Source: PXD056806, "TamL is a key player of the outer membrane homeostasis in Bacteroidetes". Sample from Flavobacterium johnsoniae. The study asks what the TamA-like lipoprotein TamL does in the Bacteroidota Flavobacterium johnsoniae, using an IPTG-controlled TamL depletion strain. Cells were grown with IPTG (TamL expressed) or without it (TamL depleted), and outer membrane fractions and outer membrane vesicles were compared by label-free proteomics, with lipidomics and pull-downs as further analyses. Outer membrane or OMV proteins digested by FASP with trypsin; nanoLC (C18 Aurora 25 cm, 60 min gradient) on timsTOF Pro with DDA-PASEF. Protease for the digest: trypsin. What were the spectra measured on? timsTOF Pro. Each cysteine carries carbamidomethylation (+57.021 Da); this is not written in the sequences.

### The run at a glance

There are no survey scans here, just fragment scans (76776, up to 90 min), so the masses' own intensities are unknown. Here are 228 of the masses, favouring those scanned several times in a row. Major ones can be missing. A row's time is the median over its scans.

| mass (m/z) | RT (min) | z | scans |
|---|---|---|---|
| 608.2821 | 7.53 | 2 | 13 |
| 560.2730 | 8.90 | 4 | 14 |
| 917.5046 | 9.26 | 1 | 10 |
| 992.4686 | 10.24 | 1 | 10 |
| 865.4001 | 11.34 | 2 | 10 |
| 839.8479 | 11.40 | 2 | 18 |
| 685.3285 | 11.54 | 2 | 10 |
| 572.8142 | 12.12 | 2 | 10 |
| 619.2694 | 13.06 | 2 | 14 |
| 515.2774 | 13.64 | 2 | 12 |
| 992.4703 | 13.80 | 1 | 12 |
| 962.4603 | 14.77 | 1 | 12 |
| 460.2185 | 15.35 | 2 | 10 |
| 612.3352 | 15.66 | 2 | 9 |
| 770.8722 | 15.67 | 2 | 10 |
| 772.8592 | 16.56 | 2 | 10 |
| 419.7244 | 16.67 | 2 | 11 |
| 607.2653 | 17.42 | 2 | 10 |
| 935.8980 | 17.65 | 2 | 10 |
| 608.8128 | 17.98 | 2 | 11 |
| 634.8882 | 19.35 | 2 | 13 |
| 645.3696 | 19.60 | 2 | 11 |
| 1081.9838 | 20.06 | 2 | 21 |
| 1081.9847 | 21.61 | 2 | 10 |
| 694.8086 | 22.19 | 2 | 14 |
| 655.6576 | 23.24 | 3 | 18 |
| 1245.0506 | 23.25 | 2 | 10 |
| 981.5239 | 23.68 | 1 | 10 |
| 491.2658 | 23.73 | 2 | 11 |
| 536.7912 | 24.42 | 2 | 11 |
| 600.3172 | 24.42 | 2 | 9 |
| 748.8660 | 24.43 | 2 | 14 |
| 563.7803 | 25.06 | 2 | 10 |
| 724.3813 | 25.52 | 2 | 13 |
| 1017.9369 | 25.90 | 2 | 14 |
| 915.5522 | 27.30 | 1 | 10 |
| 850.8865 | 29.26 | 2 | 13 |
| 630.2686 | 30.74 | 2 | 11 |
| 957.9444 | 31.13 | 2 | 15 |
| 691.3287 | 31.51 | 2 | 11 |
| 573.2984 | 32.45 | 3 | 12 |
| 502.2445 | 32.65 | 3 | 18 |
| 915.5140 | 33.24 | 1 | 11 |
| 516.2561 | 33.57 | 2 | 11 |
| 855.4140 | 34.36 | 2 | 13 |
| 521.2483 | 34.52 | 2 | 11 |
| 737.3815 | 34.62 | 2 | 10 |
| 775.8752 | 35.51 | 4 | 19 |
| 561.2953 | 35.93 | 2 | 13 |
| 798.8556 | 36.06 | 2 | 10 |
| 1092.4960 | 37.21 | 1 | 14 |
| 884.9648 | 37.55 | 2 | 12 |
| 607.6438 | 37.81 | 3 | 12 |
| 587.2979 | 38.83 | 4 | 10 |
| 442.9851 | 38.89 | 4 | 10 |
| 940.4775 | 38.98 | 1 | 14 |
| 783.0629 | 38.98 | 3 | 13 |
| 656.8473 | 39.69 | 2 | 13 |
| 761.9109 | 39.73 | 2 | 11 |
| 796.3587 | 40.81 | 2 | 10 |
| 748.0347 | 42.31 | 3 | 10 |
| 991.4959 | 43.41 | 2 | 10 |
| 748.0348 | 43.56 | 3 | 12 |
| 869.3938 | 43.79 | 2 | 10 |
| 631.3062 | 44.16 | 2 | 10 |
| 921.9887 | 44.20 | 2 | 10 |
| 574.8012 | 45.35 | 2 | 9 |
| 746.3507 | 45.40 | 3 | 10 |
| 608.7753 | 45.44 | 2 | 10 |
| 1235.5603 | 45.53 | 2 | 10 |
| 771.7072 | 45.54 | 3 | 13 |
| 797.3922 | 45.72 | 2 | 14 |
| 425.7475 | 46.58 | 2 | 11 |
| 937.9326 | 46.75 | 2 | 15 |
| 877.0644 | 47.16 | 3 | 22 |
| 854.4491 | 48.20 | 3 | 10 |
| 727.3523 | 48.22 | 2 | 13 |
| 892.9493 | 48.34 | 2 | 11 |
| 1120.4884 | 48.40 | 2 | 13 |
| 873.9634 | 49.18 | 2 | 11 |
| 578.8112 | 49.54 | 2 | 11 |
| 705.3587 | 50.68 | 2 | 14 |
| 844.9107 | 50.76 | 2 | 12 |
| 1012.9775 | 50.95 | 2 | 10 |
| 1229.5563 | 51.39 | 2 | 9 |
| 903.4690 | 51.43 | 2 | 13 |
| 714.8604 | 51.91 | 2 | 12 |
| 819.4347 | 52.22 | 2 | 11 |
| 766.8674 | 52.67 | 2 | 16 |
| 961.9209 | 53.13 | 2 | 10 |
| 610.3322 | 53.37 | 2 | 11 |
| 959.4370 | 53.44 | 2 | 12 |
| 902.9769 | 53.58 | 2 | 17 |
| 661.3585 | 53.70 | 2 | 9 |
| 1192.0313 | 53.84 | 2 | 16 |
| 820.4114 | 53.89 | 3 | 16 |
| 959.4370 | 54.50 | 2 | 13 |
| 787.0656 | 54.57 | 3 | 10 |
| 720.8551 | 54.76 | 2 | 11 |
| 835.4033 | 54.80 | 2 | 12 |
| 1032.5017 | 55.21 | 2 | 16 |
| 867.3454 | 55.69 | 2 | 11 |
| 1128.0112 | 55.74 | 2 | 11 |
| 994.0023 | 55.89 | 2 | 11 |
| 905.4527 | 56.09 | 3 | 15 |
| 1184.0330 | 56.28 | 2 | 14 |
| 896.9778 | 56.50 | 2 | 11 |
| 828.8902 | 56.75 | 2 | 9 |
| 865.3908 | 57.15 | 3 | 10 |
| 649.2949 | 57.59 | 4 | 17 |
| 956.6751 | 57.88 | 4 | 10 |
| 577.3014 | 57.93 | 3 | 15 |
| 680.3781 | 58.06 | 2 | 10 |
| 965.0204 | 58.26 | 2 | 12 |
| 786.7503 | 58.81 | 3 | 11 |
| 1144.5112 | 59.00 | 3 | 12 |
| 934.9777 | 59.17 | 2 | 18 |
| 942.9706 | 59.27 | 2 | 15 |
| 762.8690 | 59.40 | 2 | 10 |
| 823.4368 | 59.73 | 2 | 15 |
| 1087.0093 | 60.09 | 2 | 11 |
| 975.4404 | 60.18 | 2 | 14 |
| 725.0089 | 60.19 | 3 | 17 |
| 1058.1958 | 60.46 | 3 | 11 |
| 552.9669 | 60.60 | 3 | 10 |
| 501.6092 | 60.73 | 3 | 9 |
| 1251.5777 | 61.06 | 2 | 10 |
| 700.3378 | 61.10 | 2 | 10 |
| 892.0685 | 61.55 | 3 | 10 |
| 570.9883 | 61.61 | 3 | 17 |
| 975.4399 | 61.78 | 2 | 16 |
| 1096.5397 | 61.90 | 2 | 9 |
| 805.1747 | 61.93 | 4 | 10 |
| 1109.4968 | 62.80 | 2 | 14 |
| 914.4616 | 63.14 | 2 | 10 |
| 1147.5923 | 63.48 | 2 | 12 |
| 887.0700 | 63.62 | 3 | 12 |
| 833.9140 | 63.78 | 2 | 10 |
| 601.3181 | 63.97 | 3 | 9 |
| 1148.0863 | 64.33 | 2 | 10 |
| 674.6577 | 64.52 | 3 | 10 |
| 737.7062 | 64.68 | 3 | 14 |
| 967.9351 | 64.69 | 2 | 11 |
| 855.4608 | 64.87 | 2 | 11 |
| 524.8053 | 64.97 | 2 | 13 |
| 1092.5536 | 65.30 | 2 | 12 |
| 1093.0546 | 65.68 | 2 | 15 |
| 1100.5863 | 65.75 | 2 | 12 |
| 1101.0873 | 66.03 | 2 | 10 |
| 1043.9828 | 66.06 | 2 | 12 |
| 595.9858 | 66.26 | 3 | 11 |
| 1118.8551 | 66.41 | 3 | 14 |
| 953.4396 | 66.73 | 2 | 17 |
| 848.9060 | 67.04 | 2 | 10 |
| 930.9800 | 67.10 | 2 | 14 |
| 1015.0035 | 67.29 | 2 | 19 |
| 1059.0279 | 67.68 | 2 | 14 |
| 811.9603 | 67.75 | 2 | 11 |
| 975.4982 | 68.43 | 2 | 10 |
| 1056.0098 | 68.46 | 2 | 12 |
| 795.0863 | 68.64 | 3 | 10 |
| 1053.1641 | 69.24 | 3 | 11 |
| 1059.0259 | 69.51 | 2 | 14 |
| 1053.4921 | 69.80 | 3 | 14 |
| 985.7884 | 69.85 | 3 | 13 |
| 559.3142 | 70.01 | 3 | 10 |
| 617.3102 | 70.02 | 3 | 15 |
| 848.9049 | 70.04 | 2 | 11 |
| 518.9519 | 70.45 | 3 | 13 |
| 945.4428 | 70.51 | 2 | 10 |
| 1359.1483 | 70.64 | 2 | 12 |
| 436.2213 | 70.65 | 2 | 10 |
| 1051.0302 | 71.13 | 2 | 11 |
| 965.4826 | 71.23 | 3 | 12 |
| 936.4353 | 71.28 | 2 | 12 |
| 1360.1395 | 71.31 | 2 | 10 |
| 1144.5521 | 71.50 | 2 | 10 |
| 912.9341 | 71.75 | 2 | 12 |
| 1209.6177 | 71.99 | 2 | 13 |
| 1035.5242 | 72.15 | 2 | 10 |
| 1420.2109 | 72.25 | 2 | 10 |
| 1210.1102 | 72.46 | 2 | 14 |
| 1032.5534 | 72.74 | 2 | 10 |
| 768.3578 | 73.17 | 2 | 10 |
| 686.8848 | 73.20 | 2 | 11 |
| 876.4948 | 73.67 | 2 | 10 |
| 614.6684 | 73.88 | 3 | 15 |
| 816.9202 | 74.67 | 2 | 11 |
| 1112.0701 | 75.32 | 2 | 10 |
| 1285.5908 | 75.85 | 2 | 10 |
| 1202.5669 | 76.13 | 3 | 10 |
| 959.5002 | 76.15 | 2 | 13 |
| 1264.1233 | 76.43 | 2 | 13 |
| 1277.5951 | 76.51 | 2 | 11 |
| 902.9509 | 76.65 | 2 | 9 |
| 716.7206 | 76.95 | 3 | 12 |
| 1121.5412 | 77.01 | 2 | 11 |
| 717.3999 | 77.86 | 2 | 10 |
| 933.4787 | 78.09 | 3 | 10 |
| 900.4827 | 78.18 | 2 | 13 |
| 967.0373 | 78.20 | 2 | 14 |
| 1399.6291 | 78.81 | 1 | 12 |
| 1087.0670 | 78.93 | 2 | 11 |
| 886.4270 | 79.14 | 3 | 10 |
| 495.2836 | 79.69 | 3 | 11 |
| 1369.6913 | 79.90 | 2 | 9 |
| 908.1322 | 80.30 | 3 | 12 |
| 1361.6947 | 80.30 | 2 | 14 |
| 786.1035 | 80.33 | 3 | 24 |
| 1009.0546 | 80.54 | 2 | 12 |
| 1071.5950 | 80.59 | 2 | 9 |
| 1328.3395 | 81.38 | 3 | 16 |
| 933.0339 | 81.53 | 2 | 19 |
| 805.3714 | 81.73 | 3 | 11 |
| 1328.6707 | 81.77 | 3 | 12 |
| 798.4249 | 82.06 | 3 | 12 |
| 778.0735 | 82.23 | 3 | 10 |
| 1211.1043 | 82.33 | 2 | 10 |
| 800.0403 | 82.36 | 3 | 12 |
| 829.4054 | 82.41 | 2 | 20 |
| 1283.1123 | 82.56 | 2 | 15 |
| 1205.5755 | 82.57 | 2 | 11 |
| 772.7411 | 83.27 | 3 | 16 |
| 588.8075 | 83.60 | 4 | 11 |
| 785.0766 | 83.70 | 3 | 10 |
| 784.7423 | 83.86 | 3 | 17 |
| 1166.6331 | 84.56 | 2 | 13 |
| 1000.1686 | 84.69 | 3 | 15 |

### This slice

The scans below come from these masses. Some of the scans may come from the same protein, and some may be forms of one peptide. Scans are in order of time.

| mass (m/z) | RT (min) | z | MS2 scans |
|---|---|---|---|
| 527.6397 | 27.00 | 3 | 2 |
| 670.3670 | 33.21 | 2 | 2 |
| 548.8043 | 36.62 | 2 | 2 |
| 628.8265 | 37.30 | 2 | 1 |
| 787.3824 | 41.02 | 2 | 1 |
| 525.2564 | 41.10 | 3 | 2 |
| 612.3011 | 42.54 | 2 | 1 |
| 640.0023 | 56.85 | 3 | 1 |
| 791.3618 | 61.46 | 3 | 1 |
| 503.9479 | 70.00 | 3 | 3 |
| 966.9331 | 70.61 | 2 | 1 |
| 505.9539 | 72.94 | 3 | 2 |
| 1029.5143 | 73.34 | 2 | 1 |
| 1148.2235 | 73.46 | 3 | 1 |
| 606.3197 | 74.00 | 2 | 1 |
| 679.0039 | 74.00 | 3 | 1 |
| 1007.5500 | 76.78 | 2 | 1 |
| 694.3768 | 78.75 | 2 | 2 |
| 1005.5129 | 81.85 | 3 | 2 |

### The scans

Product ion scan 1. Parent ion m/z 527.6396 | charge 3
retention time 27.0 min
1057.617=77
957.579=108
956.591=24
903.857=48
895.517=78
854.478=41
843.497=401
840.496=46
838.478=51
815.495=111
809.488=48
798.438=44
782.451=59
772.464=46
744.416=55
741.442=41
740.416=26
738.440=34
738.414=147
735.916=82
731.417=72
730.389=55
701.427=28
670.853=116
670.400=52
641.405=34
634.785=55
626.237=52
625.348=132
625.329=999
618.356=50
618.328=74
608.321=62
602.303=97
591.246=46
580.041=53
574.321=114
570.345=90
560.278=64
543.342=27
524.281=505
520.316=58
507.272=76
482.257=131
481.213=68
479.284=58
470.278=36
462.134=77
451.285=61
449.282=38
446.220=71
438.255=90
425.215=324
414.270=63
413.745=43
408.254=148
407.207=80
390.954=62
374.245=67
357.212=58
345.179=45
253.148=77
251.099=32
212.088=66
Leading candidate: IKDKTTGVITVYSR, 90%
Peaks accounted for:
1057.617=77 (b10)
957.579=108 (n/a)
956.591=24 (b9)
903.857=48 (n/a)
895.517=78 (n/a)
854.478=41 (n/a)
843.497=401 (b8)
840.496=46 (n/a)
838.478=51 (n/a)
815.495=111 (a8)
809.488=48 (n/a)
798.438=44 (n/a)
782.451=59 (n/a)
772.464=46 (n/a)
744.416=55 (b7)
741.442=41 (n/a)
740.416=26 (n/a)
738.440=34 (n/a)
738.414=147 (y6)
735.916=82 (n/a)
731.417=72 (n/a)
730.389=55 (n/a)
701.427=28 (n/a)
670.853=116 (n/a)
670.400=52 (n/a)
641.405=34 (n/a)
634.785=55 (n/a)
626.237=52 (n/a)
625.348=132 (n/a)
625.329=999 (y5)
618.356=50 (n/a)
618.328=74 (n/a)
608.321=62 (n/a)
602.303=97 (n/a)
591.246=46 (n/a)
580.041=53 (n/a)
574.321=114 (n/a)
570.345=90 (b11-NH3 2+)
560.278=64 (n/a)
543.342=27 (n/a)
524.281=505 (y4)
520.316=58 (b10-H2O 2+)
507.272=76 (n/a)
482.257=131 (n/a)
481.213=68 (n/a)
479.284=58 (n/a)
470.278=36 (b9-NH3 2+)
462.134=77 (n/a)
451.285=61 (n/a)
449.282=38 (n/a)
446.220=71 (n/a)
438.255=90 (n/a)
425.215=324 (y3)
414.270=63 (n/a)
413.745=43 (b8-NH3 2+)
408.254=148 (n/a)
407.207=80 (y3-H2O)
390.954=62 (n/a)
374.245=67 (n/a)
357.212=58 (b3)
345.179=45 (int(DKT))
253.148=77 (n/a)
251.099=32 (n/a)
212.088=66 (n/a)

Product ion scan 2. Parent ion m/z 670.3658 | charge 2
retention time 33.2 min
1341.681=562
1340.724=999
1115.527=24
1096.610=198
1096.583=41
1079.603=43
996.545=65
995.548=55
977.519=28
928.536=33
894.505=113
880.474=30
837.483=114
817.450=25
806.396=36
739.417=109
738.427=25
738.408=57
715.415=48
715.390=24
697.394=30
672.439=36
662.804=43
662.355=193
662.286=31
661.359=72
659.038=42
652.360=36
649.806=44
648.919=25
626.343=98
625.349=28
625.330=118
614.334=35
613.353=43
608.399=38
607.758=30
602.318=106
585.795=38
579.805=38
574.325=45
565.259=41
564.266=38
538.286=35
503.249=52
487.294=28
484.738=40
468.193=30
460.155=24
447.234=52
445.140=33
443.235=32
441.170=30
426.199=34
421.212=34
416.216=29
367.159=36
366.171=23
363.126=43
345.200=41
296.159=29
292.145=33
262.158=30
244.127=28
Compared with scan 1, this peptide measures about 241.18 Da lighter. Shared peaks include that scan's y5 and y6. Moved by the same mass: that scan's b7 to 503.249 (b5 here), b8 to 602.318 (b6 here).
Leading candidate: DKTTGVITVYSR, 99%
Peaks accounted for:
1341.681=562 (n/a)
1340.724=999 (n/a)
1115.527=24 (n/a)
1096.610=198 (y10)
1096.583=41 (n/a)
1079.603=43 (n/a)
996.545=65 (y9 13C)
995.548=55 (y9)
977.519=28 (n/a)
928.536=33 (n/a)
894.505=113 (y8)
880.474=30 (n/a)
837.483=114 (y7)
817.450=25 (n/a)
806.396=36 (n/a)
739.417=109 (n/a)
738.427=25 (n/a)
738.408=57 (y6)
715.415=48 (n/a)
715.390=24 (b7)
697.394=30 (b7-H2O)
672.439=36 (n/a)
662.804=43 (n/a)
662.355=193 (n/a)
662.286=31 (n/a)
661.359=72 (prec-H2O 2+)
659.038=42 (n/a)
652.360=36 (n/a)
649.806=44 (n/a)
648.919=25 (n/a)
626.343=98 (n/a)
625.349=28 (n/a)
625.330=118 (y5)
614.334=35 (n/a)
613.353=43 (n/a)
608.399=38 (n/a)
607.758=30 (n/a)
602.318=106 (b6)
585.795=38 (n/a)
579.805=38 (n/a)
574.325=45 (n/a)
565.259=41 (n/a)
564.266=38 (n/a)
538.286=35 (n/a)
503.249=52 (b5)
487.294=28 (n/a)
484.738=40 (n/a)
468.193=30 (n/a)
460.155=24 (n/a)
447.234=52 (n/a)
445.140=33 (n/a)
443.235=32 (n/a)
441.170=30 (n/a)
426.199=34 (n/a)
421.212=34 (n/a)
416.216=29 (n/a)
367.159=36 (n/a)
366.171=23 (n/a)
363.126=43 (n/a)
345.200=41 (n/a)
296.159=29 (n/a)
292.145=33 (n/a)
262.158=30 (n/a)
244.127=28 (b2)

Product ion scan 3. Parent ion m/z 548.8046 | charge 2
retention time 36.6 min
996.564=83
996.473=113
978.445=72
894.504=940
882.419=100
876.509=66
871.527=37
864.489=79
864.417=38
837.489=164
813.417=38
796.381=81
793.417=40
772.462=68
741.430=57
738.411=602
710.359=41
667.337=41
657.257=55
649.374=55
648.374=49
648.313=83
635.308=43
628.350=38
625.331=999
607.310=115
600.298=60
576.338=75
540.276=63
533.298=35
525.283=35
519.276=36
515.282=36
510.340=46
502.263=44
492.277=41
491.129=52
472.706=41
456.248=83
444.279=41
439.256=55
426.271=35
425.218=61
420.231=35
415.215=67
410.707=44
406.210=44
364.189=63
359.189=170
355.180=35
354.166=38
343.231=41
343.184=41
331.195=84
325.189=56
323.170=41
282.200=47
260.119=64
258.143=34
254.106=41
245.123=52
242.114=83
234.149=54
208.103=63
Relative to scan 2, this peptide measures about 243.12 Da lighter. Recurring here: that scan's y5, y6, y7 and y8. Moved by the same mass: that scan's b5 to 260.119 (b3 here), b6 to 359.189 (b4 here).
Leading candidate: TTGVITVYSR, 99%
Peaks accounted for:
996.564=83 (n/a)
996.473=113 (n/a)
978.445=72 (n/a)
894.504=940 (y8)
882.419=100 (n/a)
876.509=66 (y8-H2O)
871.527=37 (n/a)
864.489=79 (n/a)
864.417=38 (n/a)
837.489=164 (y7)
813.417=38 (n/a)
796.381=81 (n/a)
793.417=40 (n/a)
772.462=68 (n/a)
741.430=57 (n/a)
738.411=602 (y6)
710.359=41 (n/a)
667.337=41 (n/a)
657.257=55 (n/a)
649.374=55 (n/a)
648.374=49 (n/a)
648.313=83 (n/a)
635.308=43 (n/a)
628.350=38 (n/a)
625.331=999 (y5)
607.310=115 (y5-H2O)
600.298=60 (n/a)
576.338=75 (n/a)
540.276=63 (n/a)
533.298=35 (n/a)
525.283=35 (n/a)
519.276=36 (n/a)
515.282=36 (n/a)
510.340=46 (n/a)
502.263=44 (n/a)
492.277=41 (n/a)
491.129=52 (n/a)
472.706=41 (n/a)
456.248=83 (n/a)
444.279=41 (n/a)
439.256=55 (n/a)
426.271=35 (n/a)
425.218=61 (y3)
420.231=35 (n/a)
415.215=67 (n/a)
410.707=44 (n/a)
406.210=44 (n/a)
364.189=63 (int(TVY))
359.189=170 (b4)
355.180=35 (n/a)
354.166=38 (n/a)
343.231=41 (n/a)
343.184=41 (n/a)
331.195=84 (a4)
325.189=56 (n/a)
323.170=41 (n/a)
282.200=47 (n/a)
260.119=64 (b3)
258.143=34 (int(TGV))
254.106=41 (n/a)
245.123=52 (y2-NH3)
242.114=83 (b3-H2O)
234.149=54 (n/a)
208.103=63 (n/a)

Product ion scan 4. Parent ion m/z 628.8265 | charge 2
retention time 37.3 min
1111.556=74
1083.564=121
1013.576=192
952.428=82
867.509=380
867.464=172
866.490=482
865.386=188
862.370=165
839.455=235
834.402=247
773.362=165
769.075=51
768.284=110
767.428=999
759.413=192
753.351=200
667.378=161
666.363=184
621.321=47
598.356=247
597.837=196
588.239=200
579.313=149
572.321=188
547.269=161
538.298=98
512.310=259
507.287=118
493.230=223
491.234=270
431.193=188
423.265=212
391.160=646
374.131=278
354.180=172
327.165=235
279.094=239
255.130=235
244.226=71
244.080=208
Leading candidate: NEFVTKDYLK, 99%
Peaks accounted for:
1111.556=74 (n/a)
1083.564=121 (n/a)
1013.576=192 (y8)
952.428=82 (n/a)
867.509=380 (n/a)
867.464=172 (n/a)
866.490=482 (y7)
865.386=188 (n/a)
862.370=165 (n/a)
839.455=235 (n/a)
834.402=247 (b7)
773.362=165 (n/a)
769.075=51 (n/a)
768.284=110 (n/a)
767.428=999 (y6)
759.413=192 (n/a)
753.351=200 (n/a)
667.378=161 (n/a)
666.363=184 (n/a)
621.321=47 (n/a)
598.356=247 (n/a)
597.837=196 (n/a)
588.239=200 (n/a)
579.313=149 (n/a)
572.321=188 (n/a)
547.269=161 (b9-NH3 2+)
538.298=98 (y4)
512.310=259 (n/a)
507.287=118 (y8 2+)
493.230=223 (n/a)
491.234=270 (n/a)
431.193=188 (n/a)
423.265=212 (y3)
391.160=646 (b3)
374.131=278 (b3-NH3)
354.180=172 (n/a)
327.165=235 (n/a)
279.094=239 (n/a)
255.130=235 (n/a)
244.226=71 (n/a)
244.080=208 (n/a)

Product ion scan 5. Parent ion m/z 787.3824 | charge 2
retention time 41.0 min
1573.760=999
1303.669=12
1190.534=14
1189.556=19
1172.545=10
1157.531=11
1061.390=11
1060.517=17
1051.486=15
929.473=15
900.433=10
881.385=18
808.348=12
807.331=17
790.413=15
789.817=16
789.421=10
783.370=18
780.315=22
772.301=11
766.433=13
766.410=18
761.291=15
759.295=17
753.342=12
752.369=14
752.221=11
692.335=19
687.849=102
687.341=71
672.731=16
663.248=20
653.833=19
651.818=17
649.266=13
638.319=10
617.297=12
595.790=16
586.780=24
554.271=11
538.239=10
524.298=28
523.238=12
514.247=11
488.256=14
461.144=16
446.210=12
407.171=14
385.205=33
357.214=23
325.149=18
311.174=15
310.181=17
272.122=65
Leading candidate: AEALEMYKDNVYK, 99%
Peaks accounted for:
1573.760=999 (prec)
1303.669=12 (n/a)
1190.534=14 (n/a)
1189.556=19 (y9)
1172.545=10 (y9-NH3)
1157.531=11 (n/a)
1061.390=11 (n/a)
1060.517=17 (y8)
1051.486=15 (b9)
929.473=15 (y7)
900.433=10 (n/a)
881.385=18 (n/a)
808.348=12 (b7)
807.331=17 (n/a)
790.413=15 (n/a)
789.817=16 (n/a)
789.421=10 (n/a)
783.370=18 (n/a)
780.315=22 (n/a)
772.301=11 (n/a)
766.433=13 (n/a)
766.410=18 (y6)
761.291=15 (n/a)
759.295=17 (n/a)
753.342=12 (n/a)
752.369=14 (n/a)
752.221=11 (n/a)
692.335=19 (n/a)
687.849=102 (n/a)
687.341=71 (y11 2+)
672.731=16 (n/a)
663.248=20 (n/a)
653.833=19 (n/a)
651.818=17 (y10 2+)
649.266=13 (n/a)
638.319=10 (y5)
617.297=12 (n/a)
595.790=16 (n/a)
586.780=24 (n/a)
554.271=11 (n/a)
538.239=10 (n/a)
524.298=28 (n/a)
523.238=12 (n/a)
514.247=11 (b5)
488.256=14 (n/a)
461.144=16 (n/a)
446.210=12 (n/a)
407.171=14 (n/a)
385.205=33 (b4)
357.214=23 (a4)
325.149=18 (n/a)
311.174=15 (n/a)
310.181=17 (y2)
272.122=65 (b3)

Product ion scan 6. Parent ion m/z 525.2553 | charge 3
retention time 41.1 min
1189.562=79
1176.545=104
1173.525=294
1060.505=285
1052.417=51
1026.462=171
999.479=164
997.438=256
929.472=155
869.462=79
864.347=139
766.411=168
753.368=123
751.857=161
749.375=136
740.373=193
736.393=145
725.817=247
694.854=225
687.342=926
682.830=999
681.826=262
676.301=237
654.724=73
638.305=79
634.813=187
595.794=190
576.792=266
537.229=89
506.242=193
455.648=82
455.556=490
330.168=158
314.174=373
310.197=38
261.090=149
The same neutral mass as scan 5, in a different charge state and at about the same time. Recurring here: that scan's y5, y6, y7, y8, y9 and y11 2+.
Leading candidate: AEALEMYKDNVYK, 99%
Peaks accounted for:
1189.562=79 (y9)
1176.545=104 (n/a)
1173.525=294 (n/a)
1060.505=285 (y8)
1052.417=51 (n/a)
1026.462=171 (n/a)
999.479=164 (n/a)
997.438=256 (n/a)
929.472=155 (y7)
869.462=79 (n/a)
864.347=139 (n/a)
766.411=168 (y6)
753.368=123 (n/a)
751.857=161 (y12 2+)
749.375=136 (y6-NH3)
740.373=193 (n/a)
736.393=145 (n/a)
725.817=247 (n/a)
694.854=225 (n/a)
687.342=926 (y11 2+)
682.830=999 (n/a)
681.826=262 (n/a)
676.301=237 (n/a)
654.724=73 (n/a)
638.305=79 (y5)
634.813=187 (n/a)
595.794=190 (n/a)
576.792=266 (n/a)
537.229=89 (n/a)
506.242=193 (n/a)
455.648=82 (n/a)
455.556=490 (n/a)
330.168=158 (n/a)
314.174=373 (n/a)
310.197=38 (n/a)
261.090=149 (n/a)

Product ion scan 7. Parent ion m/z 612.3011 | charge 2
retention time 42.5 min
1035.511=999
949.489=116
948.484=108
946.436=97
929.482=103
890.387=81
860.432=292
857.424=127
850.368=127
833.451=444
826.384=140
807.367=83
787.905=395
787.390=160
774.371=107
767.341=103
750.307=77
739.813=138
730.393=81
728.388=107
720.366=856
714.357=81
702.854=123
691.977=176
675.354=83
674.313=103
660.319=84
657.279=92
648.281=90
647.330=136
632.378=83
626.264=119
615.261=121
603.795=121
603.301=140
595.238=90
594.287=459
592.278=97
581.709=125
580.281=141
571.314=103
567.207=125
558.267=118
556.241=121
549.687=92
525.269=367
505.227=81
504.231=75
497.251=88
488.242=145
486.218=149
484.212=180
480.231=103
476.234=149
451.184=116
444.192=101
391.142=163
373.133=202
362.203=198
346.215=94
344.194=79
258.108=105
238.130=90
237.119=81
Leading candidate: STSDIMNLTNK, 99%
Peaks accounted for:
1035.511=999 (y9)
949.489=116 (y8 13C)
948.484=108 (y8)
946.436=97 (b9-NH3)
929.482=103 (n/a)
890.387=81 (n/a)
860.432=292 (n/a)
857.424=127 (n/a)
850.368=127 (n/a)
833.451=444 (y7)
826.384=140 (n/a)
807.367=83 (n/a)
787.905=395 (n/a)
787.390=160 (n/a)
774.371=107 (n/a)
767.341=103 (n/a)
750.307=77 (n/a)
739.813=138 (n/a)
730.393=81 (n/a)
728.388=107 (n/a)
720.366=856 (y6)
714.357=81 (n/a)
702.854=123 (n/a)
691.977=176 (n/a)
675.354=83 (n/a)
674.313=103 (n/a)
660.319=84 (n/a)
657.279=92 (n/a)
648.281=90 (n/a)
647.330=136 (n/a)
632.378=83 (n/a)
626.264=119 (n/a)
615.261=121 (n/a)
603.795=121 (prec-NH3 2+)
603.301=140 (prec-H2O 2+)
595.238=90 (n/a)
594.287=459 (n/a)
592.278=97 (n/a)
581.709=125 (n/a)
580.281=141 (n/a)
571.314=103 (y5-H2O)
567.207=125 (n/a)
558.267=118 (n/a)
556.241=121 (n/a)
549.687=92 (n/a)
525.269=367 (n/a)
505.227=81 (n/a)
504.231=75 (b5)
497.251=88 (n/a)
488.242=145 (n/a)
486.218=149 (b5-H2O)
484.212=180 (n/a)
480.231=103 (n/a)
476.234=149 (a5)
451.184=116 (n/a)
444.192=101 (n/a)
391.142=163 (b4)
373.133=202 (b4-H2O)
362.203=198 (y3)
346.215=94 (n/a)
344.194=79 (y3-H2O)
258.108=105 (b3-H2O)
238.130=90 (n/a)
237.119=81 (n/a)

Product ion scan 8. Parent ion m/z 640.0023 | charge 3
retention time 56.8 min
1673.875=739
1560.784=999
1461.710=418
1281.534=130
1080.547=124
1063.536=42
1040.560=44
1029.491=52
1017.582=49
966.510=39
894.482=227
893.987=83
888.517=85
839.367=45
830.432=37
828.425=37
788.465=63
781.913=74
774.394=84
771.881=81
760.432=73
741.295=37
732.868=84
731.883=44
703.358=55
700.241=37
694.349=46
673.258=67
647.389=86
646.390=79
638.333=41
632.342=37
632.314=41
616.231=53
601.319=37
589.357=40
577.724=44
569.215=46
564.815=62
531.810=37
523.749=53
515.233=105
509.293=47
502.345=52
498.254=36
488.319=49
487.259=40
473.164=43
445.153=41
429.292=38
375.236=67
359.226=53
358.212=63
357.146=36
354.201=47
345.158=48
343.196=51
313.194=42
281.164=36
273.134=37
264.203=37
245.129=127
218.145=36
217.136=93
Leading candidate: MLIVGEEEEKNGTISIR, 99%
Peaks accounted for:
1673.875=739 (y15)
1560.784=999 (y14)
1461.710=418 (y13)
1281.534=130 (n/a)
1080.547=124 (n/a)
1063.536=42 (n/a)
1040.560=44 (n/a)
1029.491=52 (n/a)
1017.582=49 (y9)
966.510=39 (n/a)
894.482=227 (n/a)
893.987=83 (y16 2+)
888.517=85 (y8)
839.367=45 (n/a)
830.432=37 (n/a)
828.425=37 (y15-H2O 2+)
788.465=63 (n/a)
781.913=74 (n/a)
774.394=84 (n/a)
771.881=81 (y14-H2O 2+)
760.432=73 (y7)
741.295=37 (n/a)
732.868=84 (n/a)
731.883=44 (n/a)
703.358=55 (n/a)
700.241=37 (n/a)
694.349=46 (y12-NH3 2+)
673.258=67 (n/a)
647.389=86 (n/a)
646.390=79 (y6)
638.333=41 (y11 2+)
632.342=37 (n/a)
632.314=41 (n/a)
616.231=53 (n/a)
601.319=37 (n/a)
589.357=40 (y5)
577.724=44 (n/a)
569.215=46 (n/a)
564.815=62 (y10-H2O 2+)
531.810=37 (n/a)
523.749=53 (n/a)
515.233=105 (n/a)
509.293=47 (y9 2+)
502.345=52 (n/a)
498.254=36 (n/a)
488.319=49 (y4)
487.259=40 (n/a)
473.164=43 (n/a)
445.153=41 (int(GEEE))
429.292=38 (n/a)
375.236=67 (y3)
359.226=53 (n/a)
358.212=63 (b3)
357.146=36 (n/a)
354.201=47 (n/a)
345.158=48 (n/a)
343.196=51 (n/a)
313.194=42 (n/a)
281.164=36 (n/a)
273.134=37 (n/a)
264.203=37 (n/a)
245.129=127 (b2)
218.145=36 (n/a)
217.136=93 (a2)

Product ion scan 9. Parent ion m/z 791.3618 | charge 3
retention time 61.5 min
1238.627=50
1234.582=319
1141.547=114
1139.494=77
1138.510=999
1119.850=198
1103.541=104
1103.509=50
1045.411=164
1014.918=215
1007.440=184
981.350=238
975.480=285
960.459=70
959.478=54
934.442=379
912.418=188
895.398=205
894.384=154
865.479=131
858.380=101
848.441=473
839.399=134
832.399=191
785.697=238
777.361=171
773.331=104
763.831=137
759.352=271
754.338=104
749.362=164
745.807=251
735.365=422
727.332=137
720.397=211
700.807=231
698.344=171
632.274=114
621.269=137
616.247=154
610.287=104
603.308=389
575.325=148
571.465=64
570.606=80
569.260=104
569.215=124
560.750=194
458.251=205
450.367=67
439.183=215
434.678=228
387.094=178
Leading candidate: VIENFMIQSGDPEGTGSGDAGYK, 90%
Peaks accounted for:
1238.627=50 (n/a)
1234.582=319 (b11)
1141.547=114 (n/a)
1139.494=77 (n/a)
1138.510=999 (y12)
1119.850=198 (n/a)
1103.541=104 (n/a)
1103.509=50 (n/a)
1045.411=164 (n/a)
1014.918=215 (n/a)
1007.440=184 (y20-NH3 2+)
981.350=238 (n/a)
975.480=285 (b8)
960.459=70 (n/a)
959.478=54 (n/a)
934.442=379 (n/a)
912.418=188 (y10)
895.398=205 (n/a)
894.384=154 (y10-H2O)
865.479=131 (n/a)
858.380=101 (n/a)
848.441=473 (n/a)
839.399=134 (n/a)
832.399=191 (n/a)
785.697=238 (prec-NH3 3+)
777.361=171 (n/a)
773.331=104 (n/a)
763.831=137 (n/a)
759.352=271 (n/a)
754.338=104 (y8)
749.362=164 (n/a)
745.807=251 (n/a)
735.365=422 (n/a)
727.332=137 (n/a)
720.397=211 (n/a)
700.807=231 (n/a)
698.344=171 (n/a)
632.274=114 (n/a)
621.269=137 (n/a)
616.247=154 (n/a)
610.287=104 (y6)
603.308=389 (b5)
575.325=148 (a5)
571.465=64 (n/a)
570.606=80 (n/a)
569.260=104 (n/a)
569.215=124 (n/a)
560.750=194 (y12-H2O 2+)
458.251=205 (n/a)
450.367=67 (n/a)
439.183=215 (n/a)
434.678=228 (n/a)
387.094=178 (n/a)

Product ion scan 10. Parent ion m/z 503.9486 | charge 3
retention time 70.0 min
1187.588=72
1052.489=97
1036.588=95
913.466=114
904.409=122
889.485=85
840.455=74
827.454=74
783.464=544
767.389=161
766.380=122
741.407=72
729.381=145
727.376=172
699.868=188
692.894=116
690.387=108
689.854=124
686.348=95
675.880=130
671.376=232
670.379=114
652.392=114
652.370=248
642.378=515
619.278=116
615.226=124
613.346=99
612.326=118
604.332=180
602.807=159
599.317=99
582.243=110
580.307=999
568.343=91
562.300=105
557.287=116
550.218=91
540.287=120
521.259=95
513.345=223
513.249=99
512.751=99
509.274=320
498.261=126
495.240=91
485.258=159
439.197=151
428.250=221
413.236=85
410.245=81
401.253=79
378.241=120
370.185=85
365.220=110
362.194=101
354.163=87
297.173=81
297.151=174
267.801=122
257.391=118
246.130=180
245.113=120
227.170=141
Leading candidate: LGKELELFAFSQK, 99%
Peaks accounted for:
1187.588=72 (n/a)
1052.489=97 (n/a)
1036.588=95 (n/a)
913.466=114 (n/a)
904.409=122 (n/a)
889.485=85 (n/a)
840.455=74 (y7)
827.454=74 (n/a)
783.464=544 (b7)
767.389=161 (n/a)
766.380=122 (n/a)
741.407=72 (n/a)
729.381=145 (n/a)
727.376=172 (y6)
699.868=188 (n/a)
692.894=116 (n/a)
690.387=108 (n/a)
689.854=124 (n/a)
686.348=95 (n/a)
675.880=130 (n/a)
671.376=232 (n/a)
670.379=114 (b6)
652.392=114 (n/a)
652.370=248 (b6-H2O)
642.378=515 (n/a)
619.278=116 (n/a)
615.226=124 (n/a)
613.346=99 (n/a)
612.326=118 (n/a)
604.332=180 (n/a)
602.807=159 (n/a)
599.317=99 (n/a)
582.243=110 (n/a)
580.307=999 (y5)
568.343=91 (n/a)
562.300=105 (y5-H2O)
557.287=116 (n/a)
550.218=91 (n/a)
540.287=120 (n/a)
521.259=95 (n/a)
513.345=223 (n/a)
513.249=99 (n/a)
512.751=99 (n/a)
509.274=320 (y4)
498.261=126 (n/a)
495.240=91 (n/a)
485.258=159 (y8 2+)
439.197=151 (n/a)
428.250=221 (b4)
413.236=85 (n/a)
410.245=81 (b4-H2O)
401.253=79 (n/a)
378.241=120 (n/a)
370.185=85 (n/a)
365.220=110 (n/a)
362.194=101 (n/a)
354.163=87 (n/a)
297.173=81 (n/a)
297.151=174 (n/a)
267.801=122 (n/a)
257.391=118 (n/a)
246.130=180 (y4-H2O 2+)
245.113=120 (n/a)
227.170=141 (n/a)

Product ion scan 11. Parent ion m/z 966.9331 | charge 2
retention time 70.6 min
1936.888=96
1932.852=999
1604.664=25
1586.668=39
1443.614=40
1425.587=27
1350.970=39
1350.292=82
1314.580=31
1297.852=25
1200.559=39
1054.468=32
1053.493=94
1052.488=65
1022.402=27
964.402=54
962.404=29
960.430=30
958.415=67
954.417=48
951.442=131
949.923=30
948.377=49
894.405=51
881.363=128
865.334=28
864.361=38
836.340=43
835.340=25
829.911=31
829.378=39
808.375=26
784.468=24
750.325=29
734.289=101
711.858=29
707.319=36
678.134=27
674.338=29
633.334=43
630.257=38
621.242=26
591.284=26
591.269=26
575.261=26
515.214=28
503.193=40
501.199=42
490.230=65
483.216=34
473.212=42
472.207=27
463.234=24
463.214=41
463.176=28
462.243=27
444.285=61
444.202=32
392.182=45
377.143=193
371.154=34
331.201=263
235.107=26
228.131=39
Leading candidate: FDNLEDFTGGYDDLPSK, 99%
Peaks accounted for:
1936.888=96 (n/a)
1932.852=999 (prec)
1604.664=25 (n/a)
1586.668=39 (n/a)
1443.614=40 (y13)
1425.587=27 (n/a)
1350.970=39 (n/a)
1350.292=82 (n/a)
1314.580=31 (y12)
1297.852=25 (n/a)
1200.559=39 (n/a)
1054.468=32 (n/a)
1053.493=94 (n/a)
1052.488=65 (y10)
1022.402=27 (b9-NH3)
964.402=54 (b8-H2O)
962.404=29 (n/a)
960.430=30 (n/a)
958.415=67 (prec-NH3 2+)
954.417=48 (n/a)
951.442=131 (y9)
949.923=30 (n/a)
948.377=49 (n/a)
894.405=51 (y8)
881.363=128 (b7)
865.334=28 (n/a)
864.361=38 (n/a)
836.340=43 (n/a)
835.340=25 (n/a)
829.911=31 (n/a)
829.378=39 (n/a)
808.375=26 (n/a)
784.468=24 (n/a)
750.325=29 (n/a)
734.289=101 (b6)
711.858=29 (n/a)
707.319=36 (n/a)
678.134=27 (n/a)
674.338=29 (y6)
633.334=43 (n/a)
630.257=38 (n/a)
621.242=26 (n/a)
591.284=26 (y11-H2O 2+)
591.269=26 (n/a)
575.261=26 (n/a)
515.214=28 (n/a)
503.193=40 (n/a)
501.199=42 (n/a)
490.230=65 (b4)
483.216=34 (n/a)
473.212=42 (b4-NH3)
472.207=27 (n/a)
463.234=24 (n/a)
463.214=41 (n/a)
463.176=28 (n/a)
462.243=27 (n/a)
444.285=61 (y4)
444.202=32 (n/a)
392.182=45 (n/a)
377.143=193 (b3)
371.154=34 (n/a)
331.201=263 (y3)
235.107=26 (a2)
228.131=39 (n/a)

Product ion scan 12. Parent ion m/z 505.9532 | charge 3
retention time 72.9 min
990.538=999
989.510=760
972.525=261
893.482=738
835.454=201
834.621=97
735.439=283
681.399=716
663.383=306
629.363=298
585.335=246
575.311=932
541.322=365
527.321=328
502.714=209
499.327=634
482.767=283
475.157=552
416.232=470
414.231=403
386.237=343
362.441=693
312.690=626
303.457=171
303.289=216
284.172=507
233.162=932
Leading candidate: KDGLIPGFIEGIEK, 90%
Peaks accounted for:
990.538=999 (n/a)
989.510=760 (n/a)
972.525=261 (n/a)
893.482=738 (n/a)
835.454=201 (y7)
834.621=97 (n/a)
735.439=283 (n/a)
681.399=716 (b7)
663.383=306 (b7-H2O)
629.363=298 (n/a)
585.335=246 (n/a)
575.311=932 (y5)
541.322=365 (n/a)
527.321=328 (b5)
502.714=209 (n/a)
499.327=634 (a5)
482.767=283 (n/a)
475.157=552 (n/a)
416.232=470 (n/a)
414.231=403 (b4)
386.237=343 (n/a)
362.441=693 (n/a)
312.690=626 (b6 2+)
303.457=171 (n/a)
303.289=216 (n/a)
284.172=507 (n/a)
233.162=932 (n/a)

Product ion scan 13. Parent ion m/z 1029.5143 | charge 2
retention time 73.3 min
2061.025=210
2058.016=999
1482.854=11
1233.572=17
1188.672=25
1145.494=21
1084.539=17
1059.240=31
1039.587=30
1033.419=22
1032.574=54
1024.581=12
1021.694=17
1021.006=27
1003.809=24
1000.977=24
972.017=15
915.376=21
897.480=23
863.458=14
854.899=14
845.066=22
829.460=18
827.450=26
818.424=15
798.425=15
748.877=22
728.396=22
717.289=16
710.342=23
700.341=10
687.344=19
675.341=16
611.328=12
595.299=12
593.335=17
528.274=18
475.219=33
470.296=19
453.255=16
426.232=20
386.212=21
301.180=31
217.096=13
Leading candidate: DKGLNTVVEYGEAAFYGPK, 90%
Peaks accounted for:
2061.025=210 (n/a)
2058.016=999 (prec)
1482.854=11 (n/a)
1233.572=17 (n/a)
1188.672=25 (n/a)
1145.494=21 (n/a)
1084.539=17 (n/a)
1059.240=31 (n/a)
1039.587=30 (n/a)
1033.419=22 (n/a)
1032.574=54 (n/a)
1024.581=12 (n/a)
1021.694=17 (n/a)
1021.006=27 (prec-NH3 2+)
1003.809=24 (n/a)
1000.977=24 (n/a)
972.017=15 (y18 2+)
915.376=21 (n/a)
897.480=23 (n/a)
863.458=14 (n/a)
854.899=14 (n/a)
845.066=22 (n/a)
829.460=18 (n/a)
827.450=26 (b8)
818.424=15 (n/a)
798.425=15 (n/a)
748.877=22 (n/a)
728.396=22 (b7)
717.289=16 (n/a)
710.342=23 (n/a)
700.341=10 (n/a)
687.344=19 (n/a)
675.341=16 (n/a)
611.328=12 (y5)
595.299=12 (n/a)
593.335=17 (n/a)
528.274=18 (b5)
475.219=33 (n/a)
470.296=19 (n/a)
453.255=16 (n/a)
426.232=20 (n/a)
386.212=21 (n/a)
301.180=31 (n/a)
217.096=13 (n/a)

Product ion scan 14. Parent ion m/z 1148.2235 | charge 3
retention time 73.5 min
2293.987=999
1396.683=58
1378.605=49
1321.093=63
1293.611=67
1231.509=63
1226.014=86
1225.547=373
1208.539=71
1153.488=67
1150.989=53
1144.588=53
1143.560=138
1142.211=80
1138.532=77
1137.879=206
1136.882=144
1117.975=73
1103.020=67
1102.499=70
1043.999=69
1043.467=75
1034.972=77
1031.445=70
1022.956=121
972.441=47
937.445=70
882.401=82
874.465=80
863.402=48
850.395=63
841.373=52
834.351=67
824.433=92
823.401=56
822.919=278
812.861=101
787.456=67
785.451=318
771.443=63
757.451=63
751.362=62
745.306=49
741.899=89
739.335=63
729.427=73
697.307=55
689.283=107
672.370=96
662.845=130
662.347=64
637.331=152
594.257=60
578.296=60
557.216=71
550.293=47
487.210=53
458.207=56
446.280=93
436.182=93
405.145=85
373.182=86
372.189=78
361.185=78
Leading candidate: LPVYAQLPSDASVGTYVGGGN[+0.9840]GLSNSDANSQGFAK, 80%
Peaks accounted for:
2293.987=999 (n/a)
1396.683=58 (n/a)
1378.605=49 (y14-NH3)
1321.093=63 (y28-NH3 2+)
1293.611=67 (n/a)
1231.509=63 (n/a)
1226.014=86 (n/a)
1225.547=373 (y12)
1208.539=71 (y12-NH3)
1153.488=67 (n/a)
1150.989=53 (n/a)
1144.588=53 (n/a)
1143.560=138 (n/a)
1142.211=80 (prec-H2O 3+)
1138.532=77 (y11)
1137.879=206 (n/a)
1136.882=144 (n/a)
1117.975=73 (n/a)
1103.020=67 (n/a)
1102.499=70 (n/a)
1043.999=69 (n/a)
1043.467=75 (n/a)
1034.972=77 (n/a)
1031.445=70 (n/a)
1022.956=121 (y21 2+)
972.441=47 (y20 2+)
937.445=70 (y9)
882.401=82 (y19-NH3 2+)
874.465=80 (n/a)
863.402=48 (n/a)
850.395=63 (n/a)
841.373=52 (y18 2+)
834.351=67 (n/a)
824.433=92 (n/a)
823.401=56 (n/a)
822.919=278 (n/a)
812.861=101 (y17 2+)
787.456=67 (n/a)
785.451=318 (b7)
771.443=63 (n/a)
757.451=63 (n/a)
751.362=62 (y7)
745.306=49 (n/a)
741.899=89 (n/a)
739.335=63 (n/a)
729.427=73 (n/a)
697.307=55 (n/a)
689.283=107 (n/a)
672.370=96 (b6)
662.845=130 (n/a)
662.347=64 (n/a)
637.331=152 (y6)
594.257=60 (n/a)
578.296=60 (n/a)
557.216=71 (n/a)
550.293=47 (y5)
487.210=53 (n/a)
458.207=56 (n/a)
446.280=93 (n/a)
436.182=93 (n/a)
405.145=85 (n/a)
373.182=86 (n/a)
372.189=78 (int(GLSN))
361.185=78 (n/a)

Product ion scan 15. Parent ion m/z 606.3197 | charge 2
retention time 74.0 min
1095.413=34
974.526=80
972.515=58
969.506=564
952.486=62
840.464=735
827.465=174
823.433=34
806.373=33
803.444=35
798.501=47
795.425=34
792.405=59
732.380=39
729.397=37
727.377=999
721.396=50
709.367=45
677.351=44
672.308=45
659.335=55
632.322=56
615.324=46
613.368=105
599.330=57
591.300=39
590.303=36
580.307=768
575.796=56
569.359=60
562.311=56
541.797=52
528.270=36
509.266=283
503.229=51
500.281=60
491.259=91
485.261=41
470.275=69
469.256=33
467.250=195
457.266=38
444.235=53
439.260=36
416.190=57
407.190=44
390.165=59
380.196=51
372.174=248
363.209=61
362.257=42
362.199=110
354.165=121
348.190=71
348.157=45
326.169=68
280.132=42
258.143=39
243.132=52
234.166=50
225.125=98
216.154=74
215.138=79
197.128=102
Against scan 10, the neutral mass is about 298.20 Da lighter. Recurring here: scan 10's y4, y5, y6 and y7. Moved by the same mass: that scan's b6 to 372.174 (b3 here), b7 to 485.261 (b4 here).
Leading candidate: ELELFAFSQK, 99%
Peaks accounted for:
1095.413=34 (n/a)
974.526=80 (n/a)
972.515=58 (n/a)
969.506=564 (y8)
952.486=62 (y8-NH3)
840.464=735 (y7)
827.465=174 (n/a)
823.433=34 (y7-NH3)
806.373=33 (n/a)
803.444=35 (n/a)
798.501=47 (n/a)
795.425=34 (n/a)
792.405=59 (n/a)
732.380=39 (n/a)
729.397=37 (n/a)
727.377=999 (y6)
721.396=50 (n/a)
709.367=45 (y6-H2O)
677.351=44 (n/a)
672.308=45 (n/a)
659.335=55 (n/a)
632.322=56 (b5)
615.324=46 (n/a)
613.368=105 (n/a)
599.330=57 (n/a)
591.300=39 (n/a)
590.303=36 (n/a)
580.307=768 (y5)
575.796=56 (n/a)
569.359=60 (n/a)
562.311=56 (n/a)
541.797=52 (y9 2+)
528.270=36 (n/a)
509.266=283 (y4)
503.229=51 (n/a)
500.281=60 (n/a)
491.259=91 (y4-H2O)
485.261=41 (b4)
470.275=69 (n/a)
469.256=33 (n/a)
467.250=195 (b4-H2O)
457.266=38 (a4)
444.235=53 (n/a)
439.260=36 (n/a)
416.190=57 (n/a)
407.190=44 (n/a)
390.165=59 (n/a)
380.196=51 (n/a)
372.174=248 (b3)
363.209=61 (n/a)
362.257=42 (n/a)
362.199=110 (y3)
354.165=121 (b3-H2O)
348.190=71 (n/a)
348.157=45 (n/a)
326.169=68 (n/a)
280.132=42 (n/a)
258.143=39 (y2-NH3)
243.132=52 (b2)
234.166=50 (n/a)
225.125=98 (b2-H2O)
216.154=74 (n/a)
215.138=79 (a2)
197.128=102 (n/a)

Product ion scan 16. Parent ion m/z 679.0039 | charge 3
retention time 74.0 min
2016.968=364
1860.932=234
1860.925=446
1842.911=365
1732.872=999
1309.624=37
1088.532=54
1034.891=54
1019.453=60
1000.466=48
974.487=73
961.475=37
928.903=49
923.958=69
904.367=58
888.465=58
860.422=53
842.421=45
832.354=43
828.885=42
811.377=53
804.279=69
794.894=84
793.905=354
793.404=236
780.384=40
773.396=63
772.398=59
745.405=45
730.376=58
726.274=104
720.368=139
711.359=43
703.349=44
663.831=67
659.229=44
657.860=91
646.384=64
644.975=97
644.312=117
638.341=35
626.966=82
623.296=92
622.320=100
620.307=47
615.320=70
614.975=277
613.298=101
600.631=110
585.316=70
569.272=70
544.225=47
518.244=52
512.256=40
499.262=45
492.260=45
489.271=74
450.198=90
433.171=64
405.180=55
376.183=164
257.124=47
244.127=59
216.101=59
Leading candidate: SSQFFITHVDTPWLDNK, 75%
Peaks accounted for:
2016.968=364 (n/a)
1860.932=234 (n/a)
1860.925=446 (y15)
1842.911=365 (y15-H2O)
1732.872=999 (y14)
1309.624=37 (n/a)
1088.532=54 (n/a)
1034.891=54 (n/a)
1019.453=60 (n/a)
1000.466=48 (n/a)
974.487=73 (y16 2+)
961.475=37 (n/a)
928.903=49 (n/a)
923.958=69 (n/a)
904.367=58 (n/a)
888.465=58 (n/a)
860.422=53 (n/a)
842.421=45 (n/a)
832.354=43 (n/a)
828.885=42 (n/a)
811.377=53 (n/a)
804.279=69 (n/a)
794.894=84 (n/a)
793.905=354 (y13 2+ 13C)
793.404=236 (y13 2+)
780.384=40 (n/a)
773.396=63 (n/a)
772.398=59 (y6)
745.405=45 (n/a)
730.376=58 (n/a)
726.274=104 (n/a)
720.368=139 (n/a)
711.359=43 (y12-NH3 2+)
703.349=44 (n/a)
663.831=67 (n/a)
659.229=44 (n/a)
657.860=91 (n/a)
646.384=64 (n/a)
644.975=97 (n/a)
644.312=117 (n/a)
638.341=35 (n/a)
626.966=82 (n/a)
623.296=92 (b11-H2O 2+)
622.320=100 (n/a)
620.307=47 (n/a)
615.320=70 (n/a)
614.975=277 (n/a)
613.298=101 (n/a)
600.631=110 (n/a)
585.316=70 (n/a)
569.272=70 (n/a)
544.225=47 (n/a)
518.244=52 (n/a)
512.256=40 (n/a)
499.262=45 (n/a)
492.260=45 (n/a)
489.271=74 (y4)
450.198=90 (b4)
433.171=64 (b4-NH3)
405.180=55 (n/a)
376.183=164 (y3)
257.124=47 (n/a)
244.127=59 (y2-NH3)
216.101=59 (n/a)

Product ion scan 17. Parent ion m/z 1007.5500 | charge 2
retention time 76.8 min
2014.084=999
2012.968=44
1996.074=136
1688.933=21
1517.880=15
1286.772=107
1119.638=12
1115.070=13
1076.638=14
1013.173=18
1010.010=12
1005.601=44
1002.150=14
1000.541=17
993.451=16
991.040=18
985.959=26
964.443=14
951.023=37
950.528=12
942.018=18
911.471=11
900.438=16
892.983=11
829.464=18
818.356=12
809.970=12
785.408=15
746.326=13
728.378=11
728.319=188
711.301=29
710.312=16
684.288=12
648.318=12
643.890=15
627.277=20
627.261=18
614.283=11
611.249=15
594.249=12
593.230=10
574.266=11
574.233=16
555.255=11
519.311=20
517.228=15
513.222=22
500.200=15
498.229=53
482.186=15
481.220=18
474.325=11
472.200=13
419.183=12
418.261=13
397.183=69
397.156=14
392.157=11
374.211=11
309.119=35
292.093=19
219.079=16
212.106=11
Leading candidate: NPNATETPLAPYLLTGTLK, 99%
Peaks accounted for:
2014.084=999 (prec)
2012.968=44 (n/a)
1996.074=136 (n/a)
1688.933=21 (y16)
1517.880=15 (n/a)
1286.772=107 (y12)
1119.638=12 (n/a)
1115.070=13 (n/a)
1076.638=14 (y10)
1013.173=18 (n/a)
1010.010=12 (n/a)
1005.601=44 (y9)
1002.150=14 (n/a)
1000.541=17 (n/a)
993.451=16 (n/a)
991.040=18 (n/a)
985.959=26 (n/a)
964.443=14 (n/a)
951.023=37 (n/a)
950.528=12 (y18 2+)
942.018=18 (y18-NH3 2+)
911.471=11 (n/a)
900.438=16 (n/a)
892.983=11 (y17-H2O 2+)
829.464=18 (n/a)
818.356=12 (n/a)
809.970=12 (n/a)
785.408=15 (n/a)
746.326=13 (n/a)
728.378=11 (n/a)
728.319=188 (b7)
711.301=29 (b7-NH3)
710.312=16 (b7-H2O)
684.288=12 (n/a)
648.318=12 (n/a)
643.890=15 (y12 2+)
627.277=20 (b6)
627.261=18 (n/a)
614.283=11 (n/a)
611.249=15 (n/a)
594.249=12 (n/a)
593.230=10 (n/a)
574.266=11 (n/a)
574.233=16 (n/a)
555.255=11 (n/a)
519.311=20 (y5)
517.228=15 (n/a)
513.222=22 (n/a)
500.200=15 (n/a)
498.229=53 (b5)
482.186=15 (n/a)
481.220=18 (n/a)
474.325=11 (n/a)
472.200=13 (n/a)
419.183=12 (n/a)
418.261=13 (y4)
397.183=69 (b4)
397.156=14 (n/a)
392.157=11 (n/a)
374.211=11 (n/a)
309.119=35 (b3-NH3)
292.093=19 (n/a)
219.079=16 (n/a)
212.106=11 (b2)

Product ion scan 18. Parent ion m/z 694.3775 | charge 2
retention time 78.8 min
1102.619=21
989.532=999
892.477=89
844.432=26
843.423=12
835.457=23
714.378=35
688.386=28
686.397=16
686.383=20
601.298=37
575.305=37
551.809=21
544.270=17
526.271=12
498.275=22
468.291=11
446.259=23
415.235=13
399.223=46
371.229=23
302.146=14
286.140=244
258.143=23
Compared with scan 12, this peptide measures about 128.10 Da lighter. Shared peaks include scan 12's y5 and y7. Moved by the same mass: scan 12's b4 to 286.140 (b3 here), b5 to 399.223 (b4 here).
Leading candidate: DGLIPGFIEGIEK, 99%
Peaks accounted for:
1102.619=21 (y10)
989.532=999 (y9)
892.477=89 (y8)
844.432=26 (n/a)
843.423=12 (n/a)
835.457=23 (y7)
714.378=35 (n/a)
688.386=28 (y6)
686.397=16 (n/a)
686.383=20 (n/a)
601.298=37 (int(PGFIEG))
575.305=37 (y5)
551.809=21 (y10 2+)
544.270=17 (n/a)
526.271=12 (n/a)
498.275=22 (n/a)
468.291=11 (n/a)
446.259=23 (y4)
415.235=13 (int(IPGF))
399.223=46 (b4)
371.229=23 (y3-H2O)
302.146=14 (n/a)
286.140=244 (b3)
258.143=23 (a3)

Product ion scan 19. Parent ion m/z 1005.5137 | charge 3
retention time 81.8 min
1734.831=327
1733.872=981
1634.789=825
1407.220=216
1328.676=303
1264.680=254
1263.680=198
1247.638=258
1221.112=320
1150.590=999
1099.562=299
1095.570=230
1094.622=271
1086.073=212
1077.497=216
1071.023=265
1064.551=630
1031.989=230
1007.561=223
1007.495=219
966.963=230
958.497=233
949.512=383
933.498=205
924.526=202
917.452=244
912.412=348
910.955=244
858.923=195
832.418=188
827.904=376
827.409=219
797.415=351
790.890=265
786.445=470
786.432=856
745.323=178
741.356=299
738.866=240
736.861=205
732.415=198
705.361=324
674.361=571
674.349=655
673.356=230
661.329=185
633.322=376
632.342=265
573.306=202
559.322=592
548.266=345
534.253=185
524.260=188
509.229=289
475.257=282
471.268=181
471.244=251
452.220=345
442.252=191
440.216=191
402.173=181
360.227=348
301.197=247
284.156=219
Leading candidate: NAITASFNQFGITDATVISNYLNQANVK, 90%
Peaks accounted for:
1734.831=327 (b17-NH3)
1733.872=981 (b17-H2O)
1634.789=825 (b16-H2O)
1407.220=216 (n/a)
1328.676=303 (n/a)
1264.680=254 (y11 13C)
1263.680=198 (y11)
1247.638=258 (n/a)
1221.112=320 (n/a)
1150.590=999 (y10)
1099.562=299 (n/a)
1095.570=230 (n/a)
1094.622=271 (n/a)
1086.073=212 (n/a)
1077.497=216 (b10-NH3)
1071.023=265 (n/a)
1064.551=630 (n/a)
1031.989=230 (n/a)
1007.561=223 (n/a)
1007.495=219 (n/a)
966.963=230 (n/a)
958.497=233 (n/a)
949.512=383 (y8)
933.498=205 (n/a)
924.526=202 (n/a)
917.452=244 (n/a)
912.412=348 (n/a)
910.955=244 (n/a)
858.923=195 (n/a)
832.418=188 (n/a)
827.904=376 (n/a)
827.409=219 (n/a)
797.415=351 (n/a)
790.890=265 (n/a)
786.445=470 (y7)
786.432=856 (n/a)
745.323=178 (n/a)
741.356=299 (n/a)
738.866=240 (n/a)
736.861=205 (n/a)
732.415=198 (n/a)
705.361=324 (b7)
674.361=571 (n/a)
674.349=655 (n/a)
673.356=230 (y6)
661.329=185 (n/a)
633.322=376 (n/a)
632.342=265 (y11 2+)
573.306=202 (n/a)
559.322=592 (y5)
548.266=345 (n/a)
534.253=185 (n/a)
524.260=188 (n/a)
509.229=289 (n/a)
475.257=282 (y8 2+)
471.268=181 (n/a)
471.244=251 (n/a)
452.220=345 (n/a)
442.252=191 (n/a)
440.216=191 (n/a)
402.173=181 (n/a)
360.227=348 (y3)
301.197=247 (n/a)
284.156=219 (n/a)

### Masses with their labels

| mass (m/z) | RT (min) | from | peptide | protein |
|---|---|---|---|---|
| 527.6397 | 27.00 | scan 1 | IKDKTTGVITVYSR | Lipocalin-like domain-containing protein (A0A1M5J6U0) |
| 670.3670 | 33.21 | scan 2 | DKTTGVITVYSR | Lipocalin-like domain-containing protein (A0A1M5J6U0) |
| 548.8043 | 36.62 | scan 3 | TTGVITVYSR | Lipocalin-like domain-containing protein (A0A1M5J6U0) |
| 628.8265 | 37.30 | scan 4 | NEFVTKDYLK | ppiA |
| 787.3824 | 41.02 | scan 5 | AEALEMYKDNVYK | thrS |
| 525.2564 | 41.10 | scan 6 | AEALEMYKDNVYK | thrS |
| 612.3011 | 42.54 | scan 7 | STSDIMNLTNK | Lipocalin-like domain-containing protein (A0A1M5J6U0) |
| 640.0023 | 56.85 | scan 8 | MLIVGEEEEKNGTISIR | thrS |
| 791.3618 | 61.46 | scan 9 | VIENFMIQSGDPEGTGSGDAGYK | ppiA |
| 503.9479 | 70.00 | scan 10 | LGKELELFAFSQK | thrS |
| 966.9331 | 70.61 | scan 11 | FDNLEDFTGGYDDLPSK | Replicative DNA helicase (A0A1M7E2D5) |
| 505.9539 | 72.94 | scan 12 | KDGLIPGFIEGIEK | ppiA |
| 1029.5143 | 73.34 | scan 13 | DKGLNTVVEYGEAAFYGPK | thrS |
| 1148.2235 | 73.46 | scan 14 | LPVYAQLPSDASVGTYVGGGN[+0.9840]GLSNSDANSQGFAK (uncertain) | RagB/SusD domain protein (A5FBC2), if the peptide is right |
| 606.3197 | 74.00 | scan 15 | ELELFAFSQK | thrS |
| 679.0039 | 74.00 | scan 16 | SSQFFITHVDTPWLDNK (uncertain) | ppiA, if the peptide is right |
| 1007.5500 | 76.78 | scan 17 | NPNATETPLAPYLLTGTLK | RagB/SusD domain protein (A5FBC2) |
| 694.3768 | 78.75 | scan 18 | DGLIPGFIEGIEK | ppiA |
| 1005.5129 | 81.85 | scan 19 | NAITASFNQFGITDATVISNYLNQANVK | RagB/SusD domain protein (A5FBC2) |

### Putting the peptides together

- Scans 1, 2, 3 and 7: 4 peptides of Lipocalin-like domain-containing protein (SAMN05444388_102407, A0A1M5J6U0). These scans cover residues 111-121 and 125-138 of its 138 residues.
- Scans 4, 9, 12 and 18: 4 peptides of peptidylprolyl isomerase (ppiA, Q8KRN3). These scans cover residues 63-72, 85-107 and 302-315 of its 357 residues. Scan 16 may belong here too.
- Scans 5, 6, 8, 10, 13 and 15: 5 peptides of Threonine--tRNA ligase (thrS, A5FP01). These scans cover residues 143-155, 244-256, 452-470 and 598-614 of its 648 residues.
- Scans 17 and 19: 2 peptides of RagB/SusD domain protein (Fjoh_4499, A5FBC2). These scans cover residues 28-46 and 359-386 of its 474 residues. Scan 14 may belong here too.